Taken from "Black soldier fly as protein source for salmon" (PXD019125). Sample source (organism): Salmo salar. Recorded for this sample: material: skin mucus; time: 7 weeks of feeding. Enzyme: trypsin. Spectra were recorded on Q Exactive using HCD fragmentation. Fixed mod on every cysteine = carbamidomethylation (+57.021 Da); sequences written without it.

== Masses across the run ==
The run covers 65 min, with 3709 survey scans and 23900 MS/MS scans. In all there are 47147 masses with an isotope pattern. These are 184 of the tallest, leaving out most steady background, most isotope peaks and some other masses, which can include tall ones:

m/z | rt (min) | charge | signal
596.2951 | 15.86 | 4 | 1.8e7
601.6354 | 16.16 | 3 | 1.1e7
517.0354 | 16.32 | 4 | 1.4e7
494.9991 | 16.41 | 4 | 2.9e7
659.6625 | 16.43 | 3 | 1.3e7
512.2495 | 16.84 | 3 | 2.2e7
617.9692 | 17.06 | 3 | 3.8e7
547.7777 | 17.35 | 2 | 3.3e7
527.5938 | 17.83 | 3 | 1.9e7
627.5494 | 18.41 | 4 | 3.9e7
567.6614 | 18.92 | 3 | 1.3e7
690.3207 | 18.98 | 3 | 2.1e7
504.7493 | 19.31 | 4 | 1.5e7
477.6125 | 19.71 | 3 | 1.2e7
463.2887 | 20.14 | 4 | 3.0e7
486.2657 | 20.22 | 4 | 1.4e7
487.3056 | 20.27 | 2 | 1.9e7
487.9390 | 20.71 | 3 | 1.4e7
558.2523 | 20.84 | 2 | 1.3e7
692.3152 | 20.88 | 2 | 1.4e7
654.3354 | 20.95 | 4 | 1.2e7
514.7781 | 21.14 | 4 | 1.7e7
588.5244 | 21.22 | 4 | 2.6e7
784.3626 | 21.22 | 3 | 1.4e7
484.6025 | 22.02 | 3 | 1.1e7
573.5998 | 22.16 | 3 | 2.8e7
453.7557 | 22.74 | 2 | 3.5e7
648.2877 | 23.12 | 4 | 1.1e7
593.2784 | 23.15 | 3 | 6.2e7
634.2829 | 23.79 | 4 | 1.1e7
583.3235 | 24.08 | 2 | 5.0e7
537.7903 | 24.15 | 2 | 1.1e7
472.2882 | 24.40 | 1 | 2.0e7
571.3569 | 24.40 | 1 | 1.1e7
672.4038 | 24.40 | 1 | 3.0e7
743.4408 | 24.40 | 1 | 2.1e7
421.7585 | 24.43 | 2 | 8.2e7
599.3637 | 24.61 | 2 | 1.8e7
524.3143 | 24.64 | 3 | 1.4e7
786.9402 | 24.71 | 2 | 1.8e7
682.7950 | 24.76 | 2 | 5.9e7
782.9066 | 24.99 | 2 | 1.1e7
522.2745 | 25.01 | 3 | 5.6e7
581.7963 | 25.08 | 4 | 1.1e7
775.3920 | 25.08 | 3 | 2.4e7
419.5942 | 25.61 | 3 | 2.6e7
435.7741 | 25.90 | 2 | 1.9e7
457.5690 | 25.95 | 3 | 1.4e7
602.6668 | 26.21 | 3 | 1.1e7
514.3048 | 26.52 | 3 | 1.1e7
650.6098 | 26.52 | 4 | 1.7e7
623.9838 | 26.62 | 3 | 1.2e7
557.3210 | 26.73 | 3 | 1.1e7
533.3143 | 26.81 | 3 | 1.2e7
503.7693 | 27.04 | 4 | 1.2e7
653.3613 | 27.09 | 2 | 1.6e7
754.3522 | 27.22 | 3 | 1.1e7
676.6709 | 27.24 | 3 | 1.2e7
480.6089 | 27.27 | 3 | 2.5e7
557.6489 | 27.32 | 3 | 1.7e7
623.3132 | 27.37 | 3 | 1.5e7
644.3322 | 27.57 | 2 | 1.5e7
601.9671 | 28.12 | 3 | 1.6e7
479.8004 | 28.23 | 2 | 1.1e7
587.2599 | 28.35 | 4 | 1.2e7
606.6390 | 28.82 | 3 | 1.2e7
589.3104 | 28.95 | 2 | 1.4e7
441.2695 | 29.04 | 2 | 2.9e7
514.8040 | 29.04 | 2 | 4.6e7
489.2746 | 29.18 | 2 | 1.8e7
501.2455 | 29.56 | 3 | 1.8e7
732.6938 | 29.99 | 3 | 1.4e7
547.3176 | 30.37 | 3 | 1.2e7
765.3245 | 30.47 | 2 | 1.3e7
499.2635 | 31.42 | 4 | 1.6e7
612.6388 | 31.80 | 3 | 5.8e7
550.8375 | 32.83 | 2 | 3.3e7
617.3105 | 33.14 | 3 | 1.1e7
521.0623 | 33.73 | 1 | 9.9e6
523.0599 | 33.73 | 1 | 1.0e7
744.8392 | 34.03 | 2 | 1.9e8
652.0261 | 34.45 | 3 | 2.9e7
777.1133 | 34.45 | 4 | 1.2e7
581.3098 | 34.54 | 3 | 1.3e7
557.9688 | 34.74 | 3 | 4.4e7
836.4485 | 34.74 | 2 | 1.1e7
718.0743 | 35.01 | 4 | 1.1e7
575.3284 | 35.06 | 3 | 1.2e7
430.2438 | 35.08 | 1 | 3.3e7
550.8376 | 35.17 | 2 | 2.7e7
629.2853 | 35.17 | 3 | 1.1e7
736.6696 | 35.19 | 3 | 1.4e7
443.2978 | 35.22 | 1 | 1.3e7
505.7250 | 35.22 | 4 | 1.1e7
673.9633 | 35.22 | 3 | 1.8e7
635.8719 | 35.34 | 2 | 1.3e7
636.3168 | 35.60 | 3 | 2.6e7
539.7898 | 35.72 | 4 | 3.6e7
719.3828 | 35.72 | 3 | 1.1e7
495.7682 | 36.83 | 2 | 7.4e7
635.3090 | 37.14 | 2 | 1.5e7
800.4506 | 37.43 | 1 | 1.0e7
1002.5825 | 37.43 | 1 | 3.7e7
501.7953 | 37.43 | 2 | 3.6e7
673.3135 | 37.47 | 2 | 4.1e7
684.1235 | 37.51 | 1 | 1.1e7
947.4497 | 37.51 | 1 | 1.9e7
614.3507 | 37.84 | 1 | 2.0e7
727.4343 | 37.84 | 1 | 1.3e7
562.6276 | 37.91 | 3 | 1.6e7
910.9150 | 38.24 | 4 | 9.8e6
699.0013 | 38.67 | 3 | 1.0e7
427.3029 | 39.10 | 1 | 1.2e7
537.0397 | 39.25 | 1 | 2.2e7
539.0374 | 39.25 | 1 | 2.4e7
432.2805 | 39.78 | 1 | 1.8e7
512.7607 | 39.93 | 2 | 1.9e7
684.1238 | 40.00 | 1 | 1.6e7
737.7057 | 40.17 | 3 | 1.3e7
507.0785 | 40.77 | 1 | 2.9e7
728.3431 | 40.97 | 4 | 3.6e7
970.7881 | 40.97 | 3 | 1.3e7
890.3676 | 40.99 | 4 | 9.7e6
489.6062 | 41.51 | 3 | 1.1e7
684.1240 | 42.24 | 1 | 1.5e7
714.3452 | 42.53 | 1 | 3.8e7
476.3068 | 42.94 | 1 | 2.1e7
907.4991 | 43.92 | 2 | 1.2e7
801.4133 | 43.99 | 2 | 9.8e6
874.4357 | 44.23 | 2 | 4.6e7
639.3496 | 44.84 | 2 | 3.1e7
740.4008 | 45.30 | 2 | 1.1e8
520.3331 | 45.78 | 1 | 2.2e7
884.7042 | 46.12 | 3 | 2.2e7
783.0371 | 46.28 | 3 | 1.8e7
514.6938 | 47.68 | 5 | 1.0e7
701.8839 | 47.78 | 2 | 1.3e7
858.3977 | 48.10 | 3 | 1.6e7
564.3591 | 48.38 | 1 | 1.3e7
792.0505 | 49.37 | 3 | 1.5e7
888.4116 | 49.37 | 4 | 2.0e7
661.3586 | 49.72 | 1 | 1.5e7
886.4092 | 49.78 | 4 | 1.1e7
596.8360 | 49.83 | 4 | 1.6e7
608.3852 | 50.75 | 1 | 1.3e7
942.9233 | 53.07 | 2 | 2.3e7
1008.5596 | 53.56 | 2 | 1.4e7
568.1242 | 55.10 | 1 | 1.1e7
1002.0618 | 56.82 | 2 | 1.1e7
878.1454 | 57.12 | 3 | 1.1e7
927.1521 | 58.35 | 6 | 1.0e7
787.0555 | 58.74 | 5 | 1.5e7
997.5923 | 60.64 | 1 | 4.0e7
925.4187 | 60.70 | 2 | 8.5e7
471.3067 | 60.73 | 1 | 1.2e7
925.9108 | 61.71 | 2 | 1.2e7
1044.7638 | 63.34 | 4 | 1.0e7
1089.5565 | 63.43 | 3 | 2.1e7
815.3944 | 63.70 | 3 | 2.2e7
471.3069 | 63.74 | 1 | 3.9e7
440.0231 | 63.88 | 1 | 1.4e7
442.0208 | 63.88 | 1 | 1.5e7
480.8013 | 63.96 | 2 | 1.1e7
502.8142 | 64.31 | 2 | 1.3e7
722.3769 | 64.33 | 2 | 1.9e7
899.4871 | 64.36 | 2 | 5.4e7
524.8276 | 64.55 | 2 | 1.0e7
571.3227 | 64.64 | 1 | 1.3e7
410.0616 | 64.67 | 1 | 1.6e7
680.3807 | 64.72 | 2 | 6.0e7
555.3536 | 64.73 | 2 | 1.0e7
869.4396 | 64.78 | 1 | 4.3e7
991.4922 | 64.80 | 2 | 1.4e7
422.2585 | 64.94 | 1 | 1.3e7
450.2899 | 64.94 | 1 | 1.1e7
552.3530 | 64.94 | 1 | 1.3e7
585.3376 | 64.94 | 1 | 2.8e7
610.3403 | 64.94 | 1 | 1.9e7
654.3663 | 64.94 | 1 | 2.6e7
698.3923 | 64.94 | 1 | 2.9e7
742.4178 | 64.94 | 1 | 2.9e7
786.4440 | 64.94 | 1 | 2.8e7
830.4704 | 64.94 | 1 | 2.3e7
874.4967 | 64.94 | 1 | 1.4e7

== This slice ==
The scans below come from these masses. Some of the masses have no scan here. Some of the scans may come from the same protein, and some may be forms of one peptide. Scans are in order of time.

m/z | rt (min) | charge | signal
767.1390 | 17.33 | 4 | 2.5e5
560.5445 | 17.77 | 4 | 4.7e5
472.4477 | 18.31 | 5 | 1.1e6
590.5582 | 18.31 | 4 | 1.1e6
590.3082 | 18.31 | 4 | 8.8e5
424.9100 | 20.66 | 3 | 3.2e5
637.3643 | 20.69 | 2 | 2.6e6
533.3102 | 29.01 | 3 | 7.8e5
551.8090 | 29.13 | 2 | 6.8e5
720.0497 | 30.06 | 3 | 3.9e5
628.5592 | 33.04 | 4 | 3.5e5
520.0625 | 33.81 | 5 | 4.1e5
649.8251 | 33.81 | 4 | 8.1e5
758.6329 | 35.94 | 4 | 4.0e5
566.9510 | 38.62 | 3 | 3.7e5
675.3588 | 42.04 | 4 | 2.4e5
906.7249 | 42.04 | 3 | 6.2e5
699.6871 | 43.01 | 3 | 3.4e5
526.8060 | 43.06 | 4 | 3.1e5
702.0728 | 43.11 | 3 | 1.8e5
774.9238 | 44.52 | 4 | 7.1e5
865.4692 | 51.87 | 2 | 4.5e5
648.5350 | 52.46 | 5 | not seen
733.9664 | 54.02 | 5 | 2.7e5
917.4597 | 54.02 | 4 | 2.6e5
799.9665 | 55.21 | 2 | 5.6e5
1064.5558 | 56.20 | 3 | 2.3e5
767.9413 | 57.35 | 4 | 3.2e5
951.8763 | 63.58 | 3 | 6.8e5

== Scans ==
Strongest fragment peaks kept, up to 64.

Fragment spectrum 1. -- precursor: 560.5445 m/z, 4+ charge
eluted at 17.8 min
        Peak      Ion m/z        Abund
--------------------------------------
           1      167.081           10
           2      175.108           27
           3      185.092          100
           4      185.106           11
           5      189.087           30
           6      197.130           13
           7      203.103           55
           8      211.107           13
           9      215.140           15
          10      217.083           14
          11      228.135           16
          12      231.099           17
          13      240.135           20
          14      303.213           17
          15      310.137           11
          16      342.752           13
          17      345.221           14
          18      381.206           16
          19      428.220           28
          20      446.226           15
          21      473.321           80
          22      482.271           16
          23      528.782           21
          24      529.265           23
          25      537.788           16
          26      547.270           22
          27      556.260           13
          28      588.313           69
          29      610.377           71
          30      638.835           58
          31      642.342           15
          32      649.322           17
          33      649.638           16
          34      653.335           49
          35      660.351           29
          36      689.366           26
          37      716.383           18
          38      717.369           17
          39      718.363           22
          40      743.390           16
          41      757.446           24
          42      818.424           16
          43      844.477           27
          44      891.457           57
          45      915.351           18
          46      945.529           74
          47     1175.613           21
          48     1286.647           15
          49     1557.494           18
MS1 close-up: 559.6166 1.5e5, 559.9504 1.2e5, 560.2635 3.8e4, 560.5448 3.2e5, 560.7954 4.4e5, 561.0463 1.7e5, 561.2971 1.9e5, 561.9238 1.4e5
Potential peptides: {"SEKTTITTTTTETSFHGIRK": "99%"}
Labelled peaks: 175.108: internal TT-CO; 185.092: internal TT-H2O; 189.087: a2; 197.130: internal TI-H2O; 203.103: internal TT; 215.140: internal TI; 217.083: b2; 231.099: internal TE; 303.213: y2; 381.206: b7^2+; 428.220: b4-H2O; 446.226: b4; 473.321: y4; 528.782: y9-H2O^2+; 529.265: b5-H2O; 537.788: y9^2+; 547.270: b5; 588.313: y10^2+; 610.377: y5; 638.835: y11^2+; 642.342: b6-H2O; 660.351: b6; 689.366: y12^2+; 743.390: b7-H2O; 757.446: y6; 844.477: y7; 945.529: y8; 1175.613: y10

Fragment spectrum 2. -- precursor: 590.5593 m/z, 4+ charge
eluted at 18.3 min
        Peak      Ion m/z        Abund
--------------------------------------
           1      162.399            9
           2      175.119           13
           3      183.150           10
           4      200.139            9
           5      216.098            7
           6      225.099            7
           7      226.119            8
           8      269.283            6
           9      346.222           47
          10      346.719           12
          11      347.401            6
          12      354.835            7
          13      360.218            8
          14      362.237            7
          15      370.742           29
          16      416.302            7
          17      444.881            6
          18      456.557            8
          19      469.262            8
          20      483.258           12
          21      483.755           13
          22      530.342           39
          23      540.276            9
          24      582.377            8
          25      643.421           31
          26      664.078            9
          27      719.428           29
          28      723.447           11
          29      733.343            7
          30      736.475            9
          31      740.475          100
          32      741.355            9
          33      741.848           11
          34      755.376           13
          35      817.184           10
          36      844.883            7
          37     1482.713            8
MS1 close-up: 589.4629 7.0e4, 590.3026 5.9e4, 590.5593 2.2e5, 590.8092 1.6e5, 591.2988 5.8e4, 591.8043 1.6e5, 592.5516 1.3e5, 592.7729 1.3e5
Potential peptides: {"ALLRQHMDNTGEDHPLNKLR via the M+1 peak": "98%"}
Labelled peaks: 175.119: y1; 200.139: y3-NH3^2+; 216.098: internal NT; 360.218: b6^2+; 370.742: y6^2+; 416.302: y3; 483.258: b8^2+; 483.755: b8^2+ 13C; 530.342: y4; 540.276: b9^2+; 582.377: b5; 643.421: y5; 719.428: b6; 723.447: y6-NH3; 740.475: y6; 741.355: b13^2+

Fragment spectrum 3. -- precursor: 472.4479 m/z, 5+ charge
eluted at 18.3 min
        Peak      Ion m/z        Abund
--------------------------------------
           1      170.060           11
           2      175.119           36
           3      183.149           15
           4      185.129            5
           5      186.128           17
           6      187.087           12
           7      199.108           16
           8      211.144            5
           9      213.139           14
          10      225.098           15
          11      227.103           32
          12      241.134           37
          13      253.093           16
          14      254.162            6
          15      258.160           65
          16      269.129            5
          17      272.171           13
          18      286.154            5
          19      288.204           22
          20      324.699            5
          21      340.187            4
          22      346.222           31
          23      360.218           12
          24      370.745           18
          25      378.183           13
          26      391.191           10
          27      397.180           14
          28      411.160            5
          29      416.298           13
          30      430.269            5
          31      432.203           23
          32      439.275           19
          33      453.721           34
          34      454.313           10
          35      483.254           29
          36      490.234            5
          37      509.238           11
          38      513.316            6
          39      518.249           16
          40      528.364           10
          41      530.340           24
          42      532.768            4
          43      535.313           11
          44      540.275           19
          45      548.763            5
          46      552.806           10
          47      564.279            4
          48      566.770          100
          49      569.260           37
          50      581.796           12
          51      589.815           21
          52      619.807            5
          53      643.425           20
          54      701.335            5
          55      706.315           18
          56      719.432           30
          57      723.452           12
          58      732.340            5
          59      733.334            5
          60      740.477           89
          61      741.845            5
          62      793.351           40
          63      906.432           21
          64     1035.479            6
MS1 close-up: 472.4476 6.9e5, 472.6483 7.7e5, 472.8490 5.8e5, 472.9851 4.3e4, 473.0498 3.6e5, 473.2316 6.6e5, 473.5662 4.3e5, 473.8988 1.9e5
Potential peptides: {"ALLRQHMDNTGEDHPLNKLR": "99%"}
Labelled peaks: 175.119: y1; 185.129: b2; 288.204: y2; 360.218: b6^2+; 370.745: y6^2+; 416.298: y3; 439.275: y7^2+; 454.313: b4; 483.254: b8^2+; 513.316: y4-NH3; 530.340: y4; 535.313: internal LRQH; 540.275: b9^2+; 581.796: b10-H2O^2+; 589.815: y10^2+; 643.425: y5; 719.432: b6; 723.452: y6-NH3; 732.340: b13-H2O^2+; 740.477: y6; 906.432: b16-NH3^2+
Further peaks fit a co-eluting peptide: WVPEISHHCPR/3 at m/z 473.23, with 272.171: y2; 286.154: b2; 432.203: y3; 569.260: y4; 793.351: y6; 1035.479: y8

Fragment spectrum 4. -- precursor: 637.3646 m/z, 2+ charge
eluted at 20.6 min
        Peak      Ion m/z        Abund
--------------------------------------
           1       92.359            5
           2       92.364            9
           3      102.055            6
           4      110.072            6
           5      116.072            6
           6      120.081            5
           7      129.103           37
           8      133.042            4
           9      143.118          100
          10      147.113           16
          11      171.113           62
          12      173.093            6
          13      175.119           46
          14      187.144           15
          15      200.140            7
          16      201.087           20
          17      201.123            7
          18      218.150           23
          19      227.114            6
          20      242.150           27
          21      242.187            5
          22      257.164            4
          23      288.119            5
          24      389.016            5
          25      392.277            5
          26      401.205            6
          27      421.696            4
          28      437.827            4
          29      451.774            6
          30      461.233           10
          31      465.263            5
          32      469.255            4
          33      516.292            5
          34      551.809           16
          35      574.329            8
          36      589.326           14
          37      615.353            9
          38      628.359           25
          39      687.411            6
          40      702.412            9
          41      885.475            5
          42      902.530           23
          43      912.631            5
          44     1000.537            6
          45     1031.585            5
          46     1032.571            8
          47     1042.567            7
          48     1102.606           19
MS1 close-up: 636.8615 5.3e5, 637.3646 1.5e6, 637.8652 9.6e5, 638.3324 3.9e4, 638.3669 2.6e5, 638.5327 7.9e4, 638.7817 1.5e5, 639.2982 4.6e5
Potential peptides: {"AVAESLLKNEAK via the M+1 peak": "99%"}
Labelled peaks: 102.055: imm E; 129.103: y1-H2O; 143.118: a2; 147.113: y1; 171.113: b2; 173.093: internal AE-CO; 200.140: y2-H2O; 201.087: internal AE; 201.123: y2-NH3; 218.150: y2; 242.150: b3; 242.187: internal LK; 288.119: internal AES; 401.205: internal AESL; 451.774: y8^2+; 461.233: y4; 516.292: y9^2+; 551.809: y10^2+; 589.326: y5; 628.359: p-NH3^2+; 702.412: y6; 902.530: y8; 1031.585: y9; 1102.606: y10

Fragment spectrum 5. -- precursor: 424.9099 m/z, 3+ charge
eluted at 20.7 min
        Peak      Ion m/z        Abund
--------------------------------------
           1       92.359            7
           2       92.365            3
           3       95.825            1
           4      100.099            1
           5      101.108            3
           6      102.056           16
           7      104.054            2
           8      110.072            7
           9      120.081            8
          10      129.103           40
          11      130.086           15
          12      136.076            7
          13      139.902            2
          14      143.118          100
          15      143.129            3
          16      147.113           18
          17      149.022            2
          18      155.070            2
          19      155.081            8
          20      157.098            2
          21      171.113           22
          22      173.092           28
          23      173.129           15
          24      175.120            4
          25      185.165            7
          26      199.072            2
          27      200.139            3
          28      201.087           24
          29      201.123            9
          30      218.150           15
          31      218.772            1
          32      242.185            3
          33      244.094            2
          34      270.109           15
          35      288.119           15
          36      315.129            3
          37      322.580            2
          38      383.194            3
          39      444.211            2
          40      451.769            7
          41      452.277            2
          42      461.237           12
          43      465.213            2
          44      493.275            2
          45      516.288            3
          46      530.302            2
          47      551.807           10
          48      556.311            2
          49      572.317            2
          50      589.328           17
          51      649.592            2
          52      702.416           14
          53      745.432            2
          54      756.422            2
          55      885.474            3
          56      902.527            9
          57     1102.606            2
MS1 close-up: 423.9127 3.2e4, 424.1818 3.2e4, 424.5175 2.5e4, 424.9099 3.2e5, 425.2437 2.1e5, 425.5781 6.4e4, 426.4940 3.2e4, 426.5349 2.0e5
Potential peptides: {"AVAESLLKNEAK": "99%"}
Labelled peaks: 101.108: imm K; 102.056: imm E; 129.103: y1-H2O; 130.086: y1-NH3; 143.118: a2; 147.113: y1; 171.113: b2; 173.092: internal AE-CO; 200.139: y2-H2O; 201.087: internal AE; 201.123: y2-NH3; 218.150: y2; 242.185: internal LK; 244.094: internal NE; 270.109: internal AES-H2O; 288.119: internal AES; 315.129: internal NEA; 444.211: y4-NH3; 451.769: y8^2+; 461.237: y4; 516.288: y9^2+; 551.807: y10^2+; 589.328: y5; 702.416: y6; 902.527: y8; 1102.606: y10

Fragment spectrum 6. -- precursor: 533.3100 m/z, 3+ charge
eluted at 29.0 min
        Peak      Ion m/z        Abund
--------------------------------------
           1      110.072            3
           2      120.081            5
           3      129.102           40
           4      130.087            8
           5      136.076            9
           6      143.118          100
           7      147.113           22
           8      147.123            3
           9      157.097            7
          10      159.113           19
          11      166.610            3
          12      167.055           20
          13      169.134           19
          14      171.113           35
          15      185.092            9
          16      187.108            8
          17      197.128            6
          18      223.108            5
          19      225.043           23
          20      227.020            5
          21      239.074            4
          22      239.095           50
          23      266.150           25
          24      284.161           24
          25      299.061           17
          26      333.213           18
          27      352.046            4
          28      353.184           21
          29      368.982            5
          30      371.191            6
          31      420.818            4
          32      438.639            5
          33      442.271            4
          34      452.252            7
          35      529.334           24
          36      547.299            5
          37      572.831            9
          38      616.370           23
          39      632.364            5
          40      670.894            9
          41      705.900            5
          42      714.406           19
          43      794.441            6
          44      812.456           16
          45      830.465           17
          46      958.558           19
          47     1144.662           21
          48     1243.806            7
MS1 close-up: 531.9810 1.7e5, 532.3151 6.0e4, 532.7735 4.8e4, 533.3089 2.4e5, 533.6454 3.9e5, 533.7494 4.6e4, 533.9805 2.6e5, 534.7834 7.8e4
Potential peptides: {"AVSPVSVKDVSPVSVK": "99%"}
Labelled peaks: 129.102: y1-H2O; 130.087: y1-NH3; 143.118: a2; 147.113: y1; 157.097: internal SP-CO; 159.113: internal VS-CO; 169.134: internal PV-CO; 171.113: b2; 185.092: internal SP; 187.108: internal VS; 197.128: internal PV; 266.150: internal VSP-H2O; 284.161: internal VSP; 333.213: y3; 371.191: internal SPVS; 529.334: y5; 572.831: y11^2+; 616.370: y6; 670.894: y13^2+; 705.900: y14-NH3^2+; 714.406: y14^2+; 812.456: y8-H2O; 830.465: y8; 958.558: y9; 1144.662: y11

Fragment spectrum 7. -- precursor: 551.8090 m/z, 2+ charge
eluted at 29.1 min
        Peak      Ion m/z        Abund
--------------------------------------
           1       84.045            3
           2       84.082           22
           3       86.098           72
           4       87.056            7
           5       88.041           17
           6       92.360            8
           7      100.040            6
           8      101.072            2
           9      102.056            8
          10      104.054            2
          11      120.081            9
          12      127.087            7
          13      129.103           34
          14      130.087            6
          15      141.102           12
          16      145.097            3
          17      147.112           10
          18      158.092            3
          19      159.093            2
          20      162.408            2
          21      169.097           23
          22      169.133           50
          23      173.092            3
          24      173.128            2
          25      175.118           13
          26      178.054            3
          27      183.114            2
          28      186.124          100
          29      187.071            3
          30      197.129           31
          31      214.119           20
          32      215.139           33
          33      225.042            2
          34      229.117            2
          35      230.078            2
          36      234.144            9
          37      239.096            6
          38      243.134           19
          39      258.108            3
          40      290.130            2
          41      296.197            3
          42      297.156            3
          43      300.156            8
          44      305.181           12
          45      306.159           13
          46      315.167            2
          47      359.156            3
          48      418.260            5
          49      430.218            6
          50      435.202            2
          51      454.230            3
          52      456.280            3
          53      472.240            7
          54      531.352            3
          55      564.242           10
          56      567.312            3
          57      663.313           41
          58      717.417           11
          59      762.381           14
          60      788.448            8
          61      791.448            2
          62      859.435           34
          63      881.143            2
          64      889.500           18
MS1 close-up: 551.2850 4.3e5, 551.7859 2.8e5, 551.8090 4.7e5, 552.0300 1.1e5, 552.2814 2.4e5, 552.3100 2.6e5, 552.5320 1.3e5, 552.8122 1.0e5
Potential peptides: {"NVTAGELLASK": "99%"}
Labelled peaks: 84.045: imm E-H2O; 84.082: imm K-NH3; 86.098: imm L/I; 87.056: a1; 102.056: imm E; 129.103: y1-H2O; 130.087: y1-NH3; 147.112: y1; 186.124: a2; 214.119: b2; 234.144: y2; 258.108: internal AGE; 297.156: b3-H2O; 300.156: internal GEL; 305.181: y3; 315.167: b3; 359.156: internal TAGE; 418.260: y4; 531.352: y5; 717.417: y7; 788.448: y8; 889.500: y9

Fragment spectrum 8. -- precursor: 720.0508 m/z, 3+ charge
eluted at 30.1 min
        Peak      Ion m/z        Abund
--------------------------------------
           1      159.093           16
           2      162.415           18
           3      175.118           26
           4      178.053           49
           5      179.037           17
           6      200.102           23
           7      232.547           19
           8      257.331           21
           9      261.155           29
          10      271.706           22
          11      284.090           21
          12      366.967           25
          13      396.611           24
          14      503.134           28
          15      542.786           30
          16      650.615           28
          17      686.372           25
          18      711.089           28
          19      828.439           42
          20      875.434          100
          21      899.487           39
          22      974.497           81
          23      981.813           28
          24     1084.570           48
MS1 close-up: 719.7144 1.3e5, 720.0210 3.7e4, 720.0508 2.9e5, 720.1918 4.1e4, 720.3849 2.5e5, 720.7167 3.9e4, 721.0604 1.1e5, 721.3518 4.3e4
Potential peptides: {"KLSVEEAAAQGVVGNEWKNK via the M+1 peak": "90%"}
Labelled peaks: 159.093: imm W; 200.102: internal AQ; 261.155: y2; 542.786: b11^2+; 686.372: b6; 828.439: b8; 875.434: y7; 899.487: b9; 974.497: y8; 1084.570: b11

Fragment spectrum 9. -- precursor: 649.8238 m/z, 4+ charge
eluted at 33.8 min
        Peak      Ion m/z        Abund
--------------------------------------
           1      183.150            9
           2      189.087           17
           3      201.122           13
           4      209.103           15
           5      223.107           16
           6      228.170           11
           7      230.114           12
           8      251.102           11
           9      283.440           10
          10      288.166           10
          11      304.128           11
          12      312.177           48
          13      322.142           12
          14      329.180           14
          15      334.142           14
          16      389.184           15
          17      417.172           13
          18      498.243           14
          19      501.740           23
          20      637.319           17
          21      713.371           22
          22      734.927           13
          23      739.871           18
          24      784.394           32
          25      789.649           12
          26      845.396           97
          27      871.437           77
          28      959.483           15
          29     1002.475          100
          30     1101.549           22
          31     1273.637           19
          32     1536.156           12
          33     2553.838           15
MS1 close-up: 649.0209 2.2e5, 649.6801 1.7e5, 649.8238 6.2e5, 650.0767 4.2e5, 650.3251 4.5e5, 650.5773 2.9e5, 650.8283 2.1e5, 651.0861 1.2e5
Potential peptides: {"STYSAAVKVPDGFTAVMSASKGEHR": "90%"}
Labelled peaks: 189.087: b2; 223.107: internal YS-CO; 228.170: internal VK; 230.114: internal SAA; 251.102: internal YS; 304.128: internal YSA-H2O; 312.177: y2; 322.142: internal YSA; 329.180: internal SAAV; 334.142: b3-H2O; 389.184: internal AVMS; 498.243: y4; 501.740: y9^2+; 637.319: y12^2+; 713.371: y6; 739.871: b15-NH3^2+; 784.394: y7; 845.396: y16^2+; 871.437: y8; 1002.475: y9; 1101.549: y10; 1273.637: y12

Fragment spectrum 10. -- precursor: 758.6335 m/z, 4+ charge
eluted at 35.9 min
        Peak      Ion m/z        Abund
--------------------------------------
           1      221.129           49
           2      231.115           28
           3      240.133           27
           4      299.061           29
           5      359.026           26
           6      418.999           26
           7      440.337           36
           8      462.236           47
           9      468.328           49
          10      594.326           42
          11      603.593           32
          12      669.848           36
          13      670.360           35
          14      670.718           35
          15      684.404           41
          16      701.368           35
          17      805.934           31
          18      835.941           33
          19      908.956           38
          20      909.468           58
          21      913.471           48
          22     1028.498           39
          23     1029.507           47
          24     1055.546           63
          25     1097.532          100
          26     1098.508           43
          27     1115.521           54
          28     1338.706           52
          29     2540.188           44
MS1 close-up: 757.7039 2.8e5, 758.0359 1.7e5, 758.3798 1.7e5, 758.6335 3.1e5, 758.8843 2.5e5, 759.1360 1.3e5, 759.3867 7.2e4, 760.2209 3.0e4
Potential peptides: {"RVVITDNDDSVFTETPSVPKEPAAPSMK via the M+1 peak": "90%"}
Labelled peaks: 240.133: internal PAA; 440.337: a4; 462.236: y4; 468.328: b4; 594.326: internal PKEPAA; 669.848: y13^2+; 684.404: b6; 701.368: y7; 908.956: y17^2+; 913.471: b8; 1028.498: b9; 1029.507: b9 13C; 1055.546: y10; 1097.532: b10-H2O; 1098.508: b10-NH3; 1115.521: b10; 1338.706: y13

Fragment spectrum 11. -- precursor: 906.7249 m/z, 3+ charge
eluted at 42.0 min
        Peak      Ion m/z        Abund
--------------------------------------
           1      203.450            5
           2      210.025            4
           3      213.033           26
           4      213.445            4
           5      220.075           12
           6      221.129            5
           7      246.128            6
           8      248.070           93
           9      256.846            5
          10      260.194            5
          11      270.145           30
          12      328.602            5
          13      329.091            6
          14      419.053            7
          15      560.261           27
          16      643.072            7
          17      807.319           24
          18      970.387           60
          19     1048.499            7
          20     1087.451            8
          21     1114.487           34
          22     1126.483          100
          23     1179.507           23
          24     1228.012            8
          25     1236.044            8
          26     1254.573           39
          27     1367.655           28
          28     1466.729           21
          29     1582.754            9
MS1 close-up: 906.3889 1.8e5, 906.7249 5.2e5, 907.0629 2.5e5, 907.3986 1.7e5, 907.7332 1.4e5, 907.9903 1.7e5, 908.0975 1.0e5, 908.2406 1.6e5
Potential peptides: {"SCIEGCWDQDVLKGVYSCPQCR via the M+1 peak": "90%"}
Labelled peaks: 220.075: a2; 248.070: b2; 560.261: y4; 807.319: y6; 970.387: y7; 1114.487: y18^2+; 1126.483: y9; 1254.573: y10; 1367.655: y11; 1466.729: y12

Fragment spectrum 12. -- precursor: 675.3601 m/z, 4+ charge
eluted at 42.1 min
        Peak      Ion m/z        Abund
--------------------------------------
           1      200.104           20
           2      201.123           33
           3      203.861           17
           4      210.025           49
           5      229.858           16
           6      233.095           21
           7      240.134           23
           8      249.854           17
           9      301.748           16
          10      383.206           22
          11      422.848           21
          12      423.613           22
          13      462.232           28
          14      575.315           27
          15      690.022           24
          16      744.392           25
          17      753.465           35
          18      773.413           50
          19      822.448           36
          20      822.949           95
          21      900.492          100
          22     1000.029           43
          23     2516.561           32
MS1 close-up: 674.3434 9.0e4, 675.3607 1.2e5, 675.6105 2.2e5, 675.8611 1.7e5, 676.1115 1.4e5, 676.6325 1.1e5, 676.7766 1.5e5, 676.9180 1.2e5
Potential peptides: {"LSVEEAAAQGVVGNEWKNKLLSAER": "90%"}
Labelled peaks: 201.123: b2; 462.232: y4; 575.315: y5; 744.392: y12^2+; 822.448: y14^2+; 900.492: y16^2+; 1000.029: y18^2+

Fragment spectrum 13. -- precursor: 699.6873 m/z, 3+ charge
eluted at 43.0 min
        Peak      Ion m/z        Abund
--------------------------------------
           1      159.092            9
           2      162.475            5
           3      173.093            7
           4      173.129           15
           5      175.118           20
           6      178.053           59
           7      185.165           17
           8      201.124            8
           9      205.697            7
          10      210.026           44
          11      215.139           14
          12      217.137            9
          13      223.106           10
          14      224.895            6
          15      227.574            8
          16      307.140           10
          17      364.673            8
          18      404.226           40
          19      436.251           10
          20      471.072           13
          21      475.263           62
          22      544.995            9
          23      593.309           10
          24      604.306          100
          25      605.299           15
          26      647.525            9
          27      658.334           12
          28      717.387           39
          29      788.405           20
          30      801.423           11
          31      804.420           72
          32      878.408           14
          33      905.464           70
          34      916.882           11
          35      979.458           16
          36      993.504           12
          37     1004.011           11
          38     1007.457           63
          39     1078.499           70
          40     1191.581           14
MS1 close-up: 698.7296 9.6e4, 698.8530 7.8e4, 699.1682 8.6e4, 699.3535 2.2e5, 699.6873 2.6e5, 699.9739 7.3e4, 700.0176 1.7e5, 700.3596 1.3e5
Potential peptides: {"VCREIYGEAITSLEAATGR via the M+1 peak": "99%"}
Labelled peaks: 173.093: internal AT; 173.129: internal SL-CO; 175.118: y1; 201.124: internal SL; 215.139: internal IT; 404.226: y4; 475.263: y5; 604.306: y6; 658.334: b5; 717.387: y7; 804.420: y8; 878.408: b7; 905.464: y9; 1007.457: b8; 1078.499: b9; 1191.581: b10

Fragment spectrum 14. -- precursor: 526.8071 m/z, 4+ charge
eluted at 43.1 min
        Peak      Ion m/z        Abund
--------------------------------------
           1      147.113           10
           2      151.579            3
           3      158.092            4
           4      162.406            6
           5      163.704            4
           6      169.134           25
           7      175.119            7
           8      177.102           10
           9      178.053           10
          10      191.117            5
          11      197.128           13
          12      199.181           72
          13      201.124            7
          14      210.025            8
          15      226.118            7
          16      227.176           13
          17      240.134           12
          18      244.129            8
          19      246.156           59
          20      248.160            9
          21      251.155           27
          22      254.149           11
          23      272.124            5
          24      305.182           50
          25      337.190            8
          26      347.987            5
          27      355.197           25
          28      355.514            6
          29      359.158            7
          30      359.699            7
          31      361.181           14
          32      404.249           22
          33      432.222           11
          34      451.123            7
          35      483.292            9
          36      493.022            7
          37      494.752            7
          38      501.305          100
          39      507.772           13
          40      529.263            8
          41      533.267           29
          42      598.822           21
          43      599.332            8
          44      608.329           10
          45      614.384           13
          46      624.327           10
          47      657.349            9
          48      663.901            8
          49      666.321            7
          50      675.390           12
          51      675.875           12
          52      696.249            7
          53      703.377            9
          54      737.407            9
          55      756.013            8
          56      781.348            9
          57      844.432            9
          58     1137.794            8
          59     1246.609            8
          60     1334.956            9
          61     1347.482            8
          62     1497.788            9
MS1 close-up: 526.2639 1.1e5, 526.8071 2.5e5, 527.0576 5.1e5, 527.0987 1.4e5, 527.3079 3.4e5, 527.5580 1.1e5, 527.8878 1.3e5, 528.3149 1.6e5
Potential peptides: {"LIDKDGIHDLEKLIPVGTK": "90%"}
Labelled peaks: 147.113: y1; 169.134: internal PV-CO; 197.128: internal PV; 199.181: a2; 227.176: b2; 244.129: internal DK; 248.160: y2; 251.155: y5^2+; 254.149: internal PVG; 305.182: y3; 355.197: internal PVGT; 359.158: internal DKD; 404.249: y4; 483.292: y5-H2O; 501.305: y5; 614.384: y6; 624.327: b6-H2O; 675.390: y12^2+

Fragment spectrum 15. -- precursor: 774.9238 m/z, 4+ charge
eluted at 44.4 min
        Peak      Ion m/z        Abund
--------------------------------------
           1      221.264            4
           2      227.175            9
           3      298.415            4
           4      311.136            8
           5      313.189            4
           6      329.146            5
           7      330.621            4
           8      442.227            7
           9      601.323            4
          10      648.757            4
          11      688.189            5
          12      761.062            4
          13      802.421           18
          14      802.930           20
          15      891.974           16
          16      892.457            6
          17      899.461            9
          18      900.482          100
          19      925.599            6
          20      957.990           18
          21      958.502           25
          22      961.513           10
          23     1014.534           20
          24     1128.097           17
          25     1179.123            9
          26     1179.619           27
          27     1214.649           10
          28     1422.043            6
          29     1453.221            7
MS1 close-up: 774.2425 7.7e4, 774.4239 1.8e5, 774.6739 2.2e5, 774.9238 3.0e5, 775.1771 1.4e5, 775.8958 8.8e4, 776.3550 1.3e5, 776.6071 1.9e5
Potential peptides: {"LLEAQIATGGIIDPVYSHRVPVEVAYQR via the M+2 peak": "90%"}
Labelled peaks: 227.175: b2; 311.136: internal EAQ-H2O; 313.189: internal AQI; 329.146: internal EAQ; 442.227: internal LEAQ; 802.421: y13^2+; 802.930: y13^2+ 13C; 891.974: y15-NH3^2+; 900.482: y15^2+; 957.990: y16^2+; 961.513: y8; 1014.534: y17^2+; 1128.097: y20^2+

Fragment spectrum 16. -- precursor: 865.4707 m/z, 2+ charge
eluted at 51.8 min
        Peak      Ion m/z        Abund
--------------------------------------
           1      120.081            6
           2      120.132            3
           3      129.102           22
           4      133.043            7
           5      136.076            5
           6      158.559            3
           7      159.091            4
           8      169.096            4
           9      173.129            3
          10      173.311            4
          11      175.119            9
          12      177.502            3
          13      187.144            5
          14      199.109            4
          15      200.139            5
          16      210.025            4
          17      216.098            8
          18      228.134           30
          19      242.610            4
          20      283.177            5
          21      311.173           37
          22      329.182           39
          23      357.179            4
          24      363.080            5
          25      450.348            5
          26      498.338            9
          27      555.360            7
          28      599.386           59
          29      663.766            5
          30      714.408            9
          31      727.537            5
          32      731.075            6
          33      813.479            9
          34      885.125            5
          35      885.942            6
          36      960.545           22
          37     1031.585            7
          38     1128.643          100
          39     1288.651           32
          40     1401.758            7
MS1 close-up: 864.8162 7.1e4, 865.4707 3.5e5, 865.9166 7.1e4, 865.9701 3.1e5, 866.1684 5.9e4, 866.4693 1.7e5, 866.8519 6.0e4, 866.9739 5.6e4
Potential peptides: {"INTLCPAFVDTPLLR": "99%"}
Labelled peaks: 120.081: imm F; 133.043: imm C(cam); 169.096: internal PA; 175.119: y1; 199.109: internal TP; 200.139: a2; 216.098: internal NT; 228.134: b2; 311.173: b3-H2O; 329.182: b3; 498.338: y4; 599.386: y5; 714.408: y6; 813.479: y7; 960.545: y8; 1031.585: y9; 1128.643: y10; 1288.651: y11; 1401.758: y12

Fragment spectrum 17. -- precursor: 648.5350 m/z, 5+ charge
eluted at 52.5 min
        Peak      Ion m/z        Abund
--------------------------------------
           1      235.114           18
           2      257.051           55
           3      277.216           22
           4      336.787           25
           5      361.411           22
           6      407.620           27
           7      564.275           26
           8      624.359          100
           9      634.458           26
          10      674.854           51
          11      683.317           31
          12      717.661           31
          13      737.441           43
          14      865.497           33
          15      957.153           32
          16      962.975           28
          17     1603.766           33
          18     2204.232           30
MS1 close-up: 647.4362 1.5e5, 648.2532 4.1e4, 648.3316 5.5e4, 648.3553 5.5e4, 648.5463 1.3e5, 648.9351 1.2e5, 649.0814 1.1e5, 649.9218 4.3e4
Potential peptides: {"ALWNGSEETRALATEIFSATSHQLHVNVR via the M+1 peak": "55%"}
Labelled peaks: 624.359: y5; 674.854: y12^2+; 737.441: y6; 865.497: y7

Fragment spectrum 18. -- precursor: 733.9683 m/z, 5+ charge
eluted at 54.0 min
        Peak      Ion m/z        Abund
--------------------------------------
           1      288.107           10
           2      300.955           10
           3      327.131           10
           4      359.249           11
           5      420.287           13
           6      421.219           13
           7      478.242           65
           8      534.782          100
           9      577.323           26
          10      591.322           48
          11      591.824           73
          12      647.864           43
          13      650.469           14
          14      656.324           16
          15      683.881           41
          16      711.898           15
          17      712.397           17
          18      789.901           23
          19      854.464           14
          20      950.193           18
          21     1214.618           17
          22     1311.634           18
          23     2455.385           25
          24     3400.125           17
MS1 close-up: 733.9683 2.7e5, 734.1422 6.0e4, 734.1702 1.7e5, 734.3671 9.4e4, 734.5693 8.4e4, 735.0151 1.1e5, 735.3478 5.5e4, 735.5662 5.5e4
Potential peptides: {"SRTPYHVNLLLAGFDETDGPGLYYMDHLSALAK via the M+1 peak": "90%"}
Labelled peaks: 327.131: internal YY; 421.219: b7^2+; 478.242: b8^2+; 534.782: b9^2+; 591.322: b10^2+; 591.824: b10^2+ 13C; 647.864: b11^2+; 656.324: y11^2+; 711.898: b13^2+; 712.397: b13^2+ 13C; 789.901: y14^2+; 854.464: y8; 1311.634: y11

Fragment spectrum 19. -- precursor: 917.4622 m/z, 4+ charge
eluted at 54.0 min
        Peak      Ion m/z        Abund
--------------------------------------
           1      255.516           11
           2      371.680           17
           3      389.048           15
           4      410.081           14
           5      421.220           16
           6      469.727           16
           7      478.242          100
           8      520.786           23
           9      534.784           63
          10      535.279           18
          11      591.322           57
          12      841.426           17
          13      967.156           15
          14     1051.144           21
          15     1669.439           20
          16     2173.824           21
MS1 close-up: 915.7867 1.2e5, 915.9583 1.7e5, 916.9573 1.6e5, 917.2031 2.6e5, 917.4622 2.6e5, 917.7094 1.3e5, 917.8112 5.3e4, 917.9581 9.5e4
Potential peptides: {"SRTPYHVNLLLAGFDETDGPGLYYMDHLSALAK via the M+2 peak": "60%"}
Labelled peaks: 371.680: b6^2+; 421.220: b7^2+; 469.727: b8-NH3^2+; 478.242: b8^2+; 534.784: b9^2+; 591.322: b10^2+; 841.426: b7

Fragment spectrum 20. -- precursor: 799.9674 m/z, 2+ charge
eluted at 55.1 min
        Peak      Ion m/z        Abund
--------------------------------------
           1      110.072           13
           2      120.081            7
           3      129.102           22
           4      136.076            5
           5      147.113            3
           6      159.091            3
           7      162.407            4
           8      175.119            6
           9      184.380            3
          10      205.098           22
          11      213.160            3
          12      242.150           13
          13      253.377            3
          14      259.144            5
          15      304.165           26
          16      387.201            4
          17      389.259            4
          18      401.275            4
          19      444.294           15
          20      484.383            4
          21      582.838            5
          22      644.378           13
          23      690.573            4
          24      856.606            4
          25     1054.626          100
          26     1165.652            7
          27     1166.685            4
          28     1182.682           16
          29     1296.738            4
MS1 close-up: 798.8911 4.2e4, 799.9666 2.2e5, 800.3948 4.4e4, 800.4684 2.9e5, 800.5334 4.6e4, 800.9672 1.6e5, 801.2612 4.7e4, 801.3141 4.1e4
Potential peptides: {"FGVLQPSLIAEGVLR": "99%"}
Labelled peaks: 120.081: imm F; 175.119: y1; 205.098: b2; 213.160: internal VL; 242.150: internal LQ; 304.165: b3; 444.294: y4; 582.838: y11-H2O^2+; 644.378: y6; 1054.626: y10; 1165.652: y11-NH3; 1182.682: y11

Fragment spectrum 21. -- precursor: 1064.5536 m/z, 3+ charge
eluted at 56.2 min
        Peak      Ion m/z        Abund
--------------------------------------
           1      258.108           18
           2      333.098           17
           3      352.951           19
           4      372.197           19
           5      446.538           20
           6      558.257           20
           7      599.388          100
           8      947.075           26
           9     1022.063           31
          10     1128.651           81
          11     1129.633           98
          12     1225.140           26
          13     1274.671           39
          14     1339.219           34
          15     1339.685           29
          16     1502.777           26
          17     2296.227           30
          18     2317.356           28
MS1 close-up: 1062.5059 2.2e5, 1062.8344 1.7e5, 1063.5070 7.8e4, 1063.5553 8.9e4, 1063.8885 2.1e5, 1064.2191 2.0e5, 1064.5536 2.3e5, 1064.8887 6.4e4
Potential peptides: {"AIADAAEVENYGVRIN(deam)TLCPAFVDTPLLR via the M+2 peak": "50%", "AIADAAEVENYGVRINTLCPAFVDTPLLR via the M+3 peak": "5%"}
Deamidation and a 13C precursor both add about 1 Da.
Labelled peaks for the first candidate: 258.108: internal ADA; 599.388: y5; 1022.063: y18^2+; 1128.651: y10; 1225.140: y21^2+; 1274.671: y22^2+

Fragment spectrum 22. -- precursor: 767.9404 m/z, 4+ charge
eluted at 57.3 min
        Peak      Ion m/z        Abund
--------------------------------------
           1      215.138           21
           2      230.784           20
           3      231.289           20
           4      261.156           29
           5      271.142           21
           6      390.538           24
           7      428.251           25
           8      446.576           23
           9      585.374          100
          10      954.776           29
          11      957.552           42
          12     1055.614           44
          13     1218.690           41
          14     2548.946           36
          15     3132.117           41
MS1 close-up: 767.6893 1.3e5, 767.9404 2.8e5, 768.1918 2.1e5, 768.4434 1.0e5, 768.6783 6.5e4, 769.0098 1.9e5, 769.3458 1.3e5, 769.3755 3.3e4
Potential peptides: {"SKGLLTPGTSLVLLEAQAATGFVIDPVKNK via the M+1 peak": "60%"}
Labelled peaks: 215.138: internal LT; 261.156: y2; 271.142: internal AQA; 428.251: b9^2+; 585.374: y5; 1055.614: b11

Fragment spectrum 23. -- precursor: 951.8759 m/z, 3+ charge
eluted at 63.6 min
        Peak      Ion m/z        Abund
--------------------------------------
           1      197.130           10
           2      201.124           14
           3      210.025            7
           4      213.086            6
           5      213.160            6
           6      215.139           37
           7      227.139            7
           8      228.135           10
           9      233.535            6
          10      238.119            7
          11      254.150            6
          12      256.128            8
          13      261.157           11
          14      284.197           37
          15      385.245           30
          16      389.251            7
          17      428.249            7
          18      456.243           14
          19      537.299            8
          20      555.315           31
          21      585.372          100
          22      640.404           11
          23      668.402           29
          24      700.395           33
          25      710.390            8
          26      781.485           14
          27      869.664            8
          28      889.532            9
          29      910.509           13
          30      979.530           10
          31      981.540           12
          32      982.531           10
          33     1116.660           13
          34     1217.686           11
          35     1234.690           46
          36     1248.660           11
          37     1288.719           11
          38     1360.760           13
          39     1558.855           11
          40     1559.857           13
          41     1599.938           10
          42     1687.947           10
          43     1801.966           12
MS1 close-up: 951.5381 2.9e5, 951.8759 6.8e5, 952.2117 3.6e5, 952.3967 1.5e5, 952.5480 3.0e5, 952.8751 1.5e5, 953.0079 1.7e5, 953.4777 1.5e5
Potential peptides: {"GLLTPGTSLVLLEAQAATGFVIDPVKNK via the M+1 peak": "90%"}
Labelled peaks: 197.130: internal PV; 201.124: internal SL; 213.086: internal DP; 213.160: internal LV; 215.139: internal LT; 238.119: internal TPG-H2O; 256.128: internal TPG; 261.157: y2; 284.197: b3; 385.245: b4; 389.251: y3; 456.243: internal PGTSL; 555.315: internal PGTSLV; 585.372: y5; 700.395: y6; 1116.660: y10; 1217.686: y11; 1234.690: y24^2+; 1288.719: y12; 1558.855: y15; 1559.857: y15 13C

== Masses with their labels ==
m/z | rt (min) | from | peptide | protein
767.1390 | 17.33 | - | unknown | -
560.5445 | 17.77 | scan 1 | SEKTTITTTTTETSFHGIRK | eppk1
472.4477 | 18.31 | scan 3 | ALLRQHMDNTGEDHPLNKLR | AMPB
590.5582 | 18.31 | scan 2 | ALLRQHMDNTGEDHPLNKLR via the M+1 peak | AMPB
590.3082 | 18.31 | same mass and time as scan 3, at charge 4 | ALLRQHMDNTGEDHPLNKLR | AMPB
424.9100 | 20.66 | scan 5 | AVAESLLKNEAK | PGDH
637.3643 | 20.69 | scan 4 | AVAESLLKNEAK via the M+1 peak | PGDH
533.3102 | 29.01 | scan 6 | AVSPVSVKDVSPVSVK | znf185
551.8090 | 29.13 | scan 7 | NVTAGELLASK | eppk1
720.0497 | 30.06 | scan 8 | KLSVEEAAAQGVVGNEWKNK via the M+1 peak | eppk1
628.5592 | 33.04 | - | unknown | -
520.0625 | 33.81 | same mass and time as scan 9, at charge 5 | STYSAAVKVPDGFTAVMSASKGEHR | AMPB
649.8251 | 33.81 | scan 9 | STYSAAVKVPDGFTAVMSASKGEHR | AMPB
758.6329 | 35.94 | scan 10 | RVVITDNDDSVFTETPSVPKEPAAPSMK via the M+1 peak | znf185
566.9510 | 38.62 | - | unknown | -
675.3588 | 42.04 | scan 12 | LSVEEAAAQGVVGNEWKNKLLSAER | eppk1
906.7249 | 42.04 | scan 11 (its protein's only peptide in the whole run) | SCIEGCWDQDVLKGVYSCPQCR via the M+1 peak | Tripartite motif-containing protein 16-like (A0ABM3EM57) (rests on one peptide)
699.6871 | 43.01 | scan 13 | VCREIYGEAITSLEAATGR via the M+1 peak | AMPB
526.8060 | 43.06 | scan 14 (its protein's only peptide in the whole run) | LIDKDGIHDLEKLIPVGTK | PSB2 (rests on one peptide)
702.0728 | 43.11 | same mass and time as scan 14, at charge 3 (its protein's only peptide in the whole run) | LIDKDGIHDLEKLIPVGTK | PSB2 (rests on one peptide)
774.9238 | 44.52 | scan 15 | LLEAQIATGGIIDPVYSHRVPVEVAYQR via the M+2 peak | eppk1
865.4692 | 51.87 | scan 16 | INTLCPAFVDTPLLR | PGDH
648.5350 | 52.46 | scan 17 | ALWNGSEETRALATEIFSATSHQLHVNVR via the M+1 peak (uncertain) | AMPB, if the peptide is right
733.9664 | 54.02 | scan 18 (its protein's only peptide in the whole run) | SRTPYHVNLLLAGFDETDGPGLYYMDHLSALAK via the M+1 peak | PSB2 (rests on one peptide)
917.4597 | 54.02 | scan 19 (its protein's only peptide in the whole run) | SRTPYHVNLLLAGFDETDGPGLYYMDHLSALAK via the M+2 peak (uncertain) | PSB2, if the peptide is right (rests on one peptide)
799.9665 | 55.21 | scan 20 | FGVLQPSLIAEGVLR | PGDH
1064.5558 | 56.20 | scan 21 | AIADAAEVENYGVRIN(deam)TLCPAFVDTPLLR via the M+2 peak (uncertain) | PGDH, if the peptide is right
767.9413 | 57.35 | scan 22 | SKGLLTPGTSLVLLEAQAATGFVIDPVKNK via the M+1 peak (uncertain) | eppk1, if the peptide is right
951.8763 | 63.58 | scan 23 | GLLTPGTSLVLLEAQAATGFVIDPVKNK via the M+1 peak | eppk1

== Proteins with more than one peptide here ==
- Scans 1, 7, 8, 12, 15 and 23: 6 peptides of LOW QUALITY PROTEIN: epiplakin (eppk1, A0A1S3M1G1). These scans cover residues 1582-1635, 1668-1695 and 1848-1878 of its 7396 residues. Scan 22 may belong here too.
- Scans 2, 3, 9 and 13: 3 peptides of Aminopeptidase B (AMPB, B5X4T6). These scans cover residues 168-192 and 338-376 of its 626 residues. Scan 17 may belong here too.
- Scans 4, 5, 16 and 20: 3 peptides of 15-hydroxyprostaglandin dehydrogenase [NAD(+)] (PGDH, B9EPG3). These scans cover residues 20-31, 178-192 and 217-231 of its 261 residues. Scan 21 may belong here too.
- Scans 6 and 10: 2 peptides of Zinc finger protein 185 (znf185, A0ABM3F9X7). These scans cover residues 202-229 and 238-253 of its 1034 residues.
- Scans 14 and 18: 2 peptides of Proteasome subunit beta (PSB2, B5X5B1). These scans cover residues 94-126 and 182-200 of its 200 residues. Scan 19 may belong here too.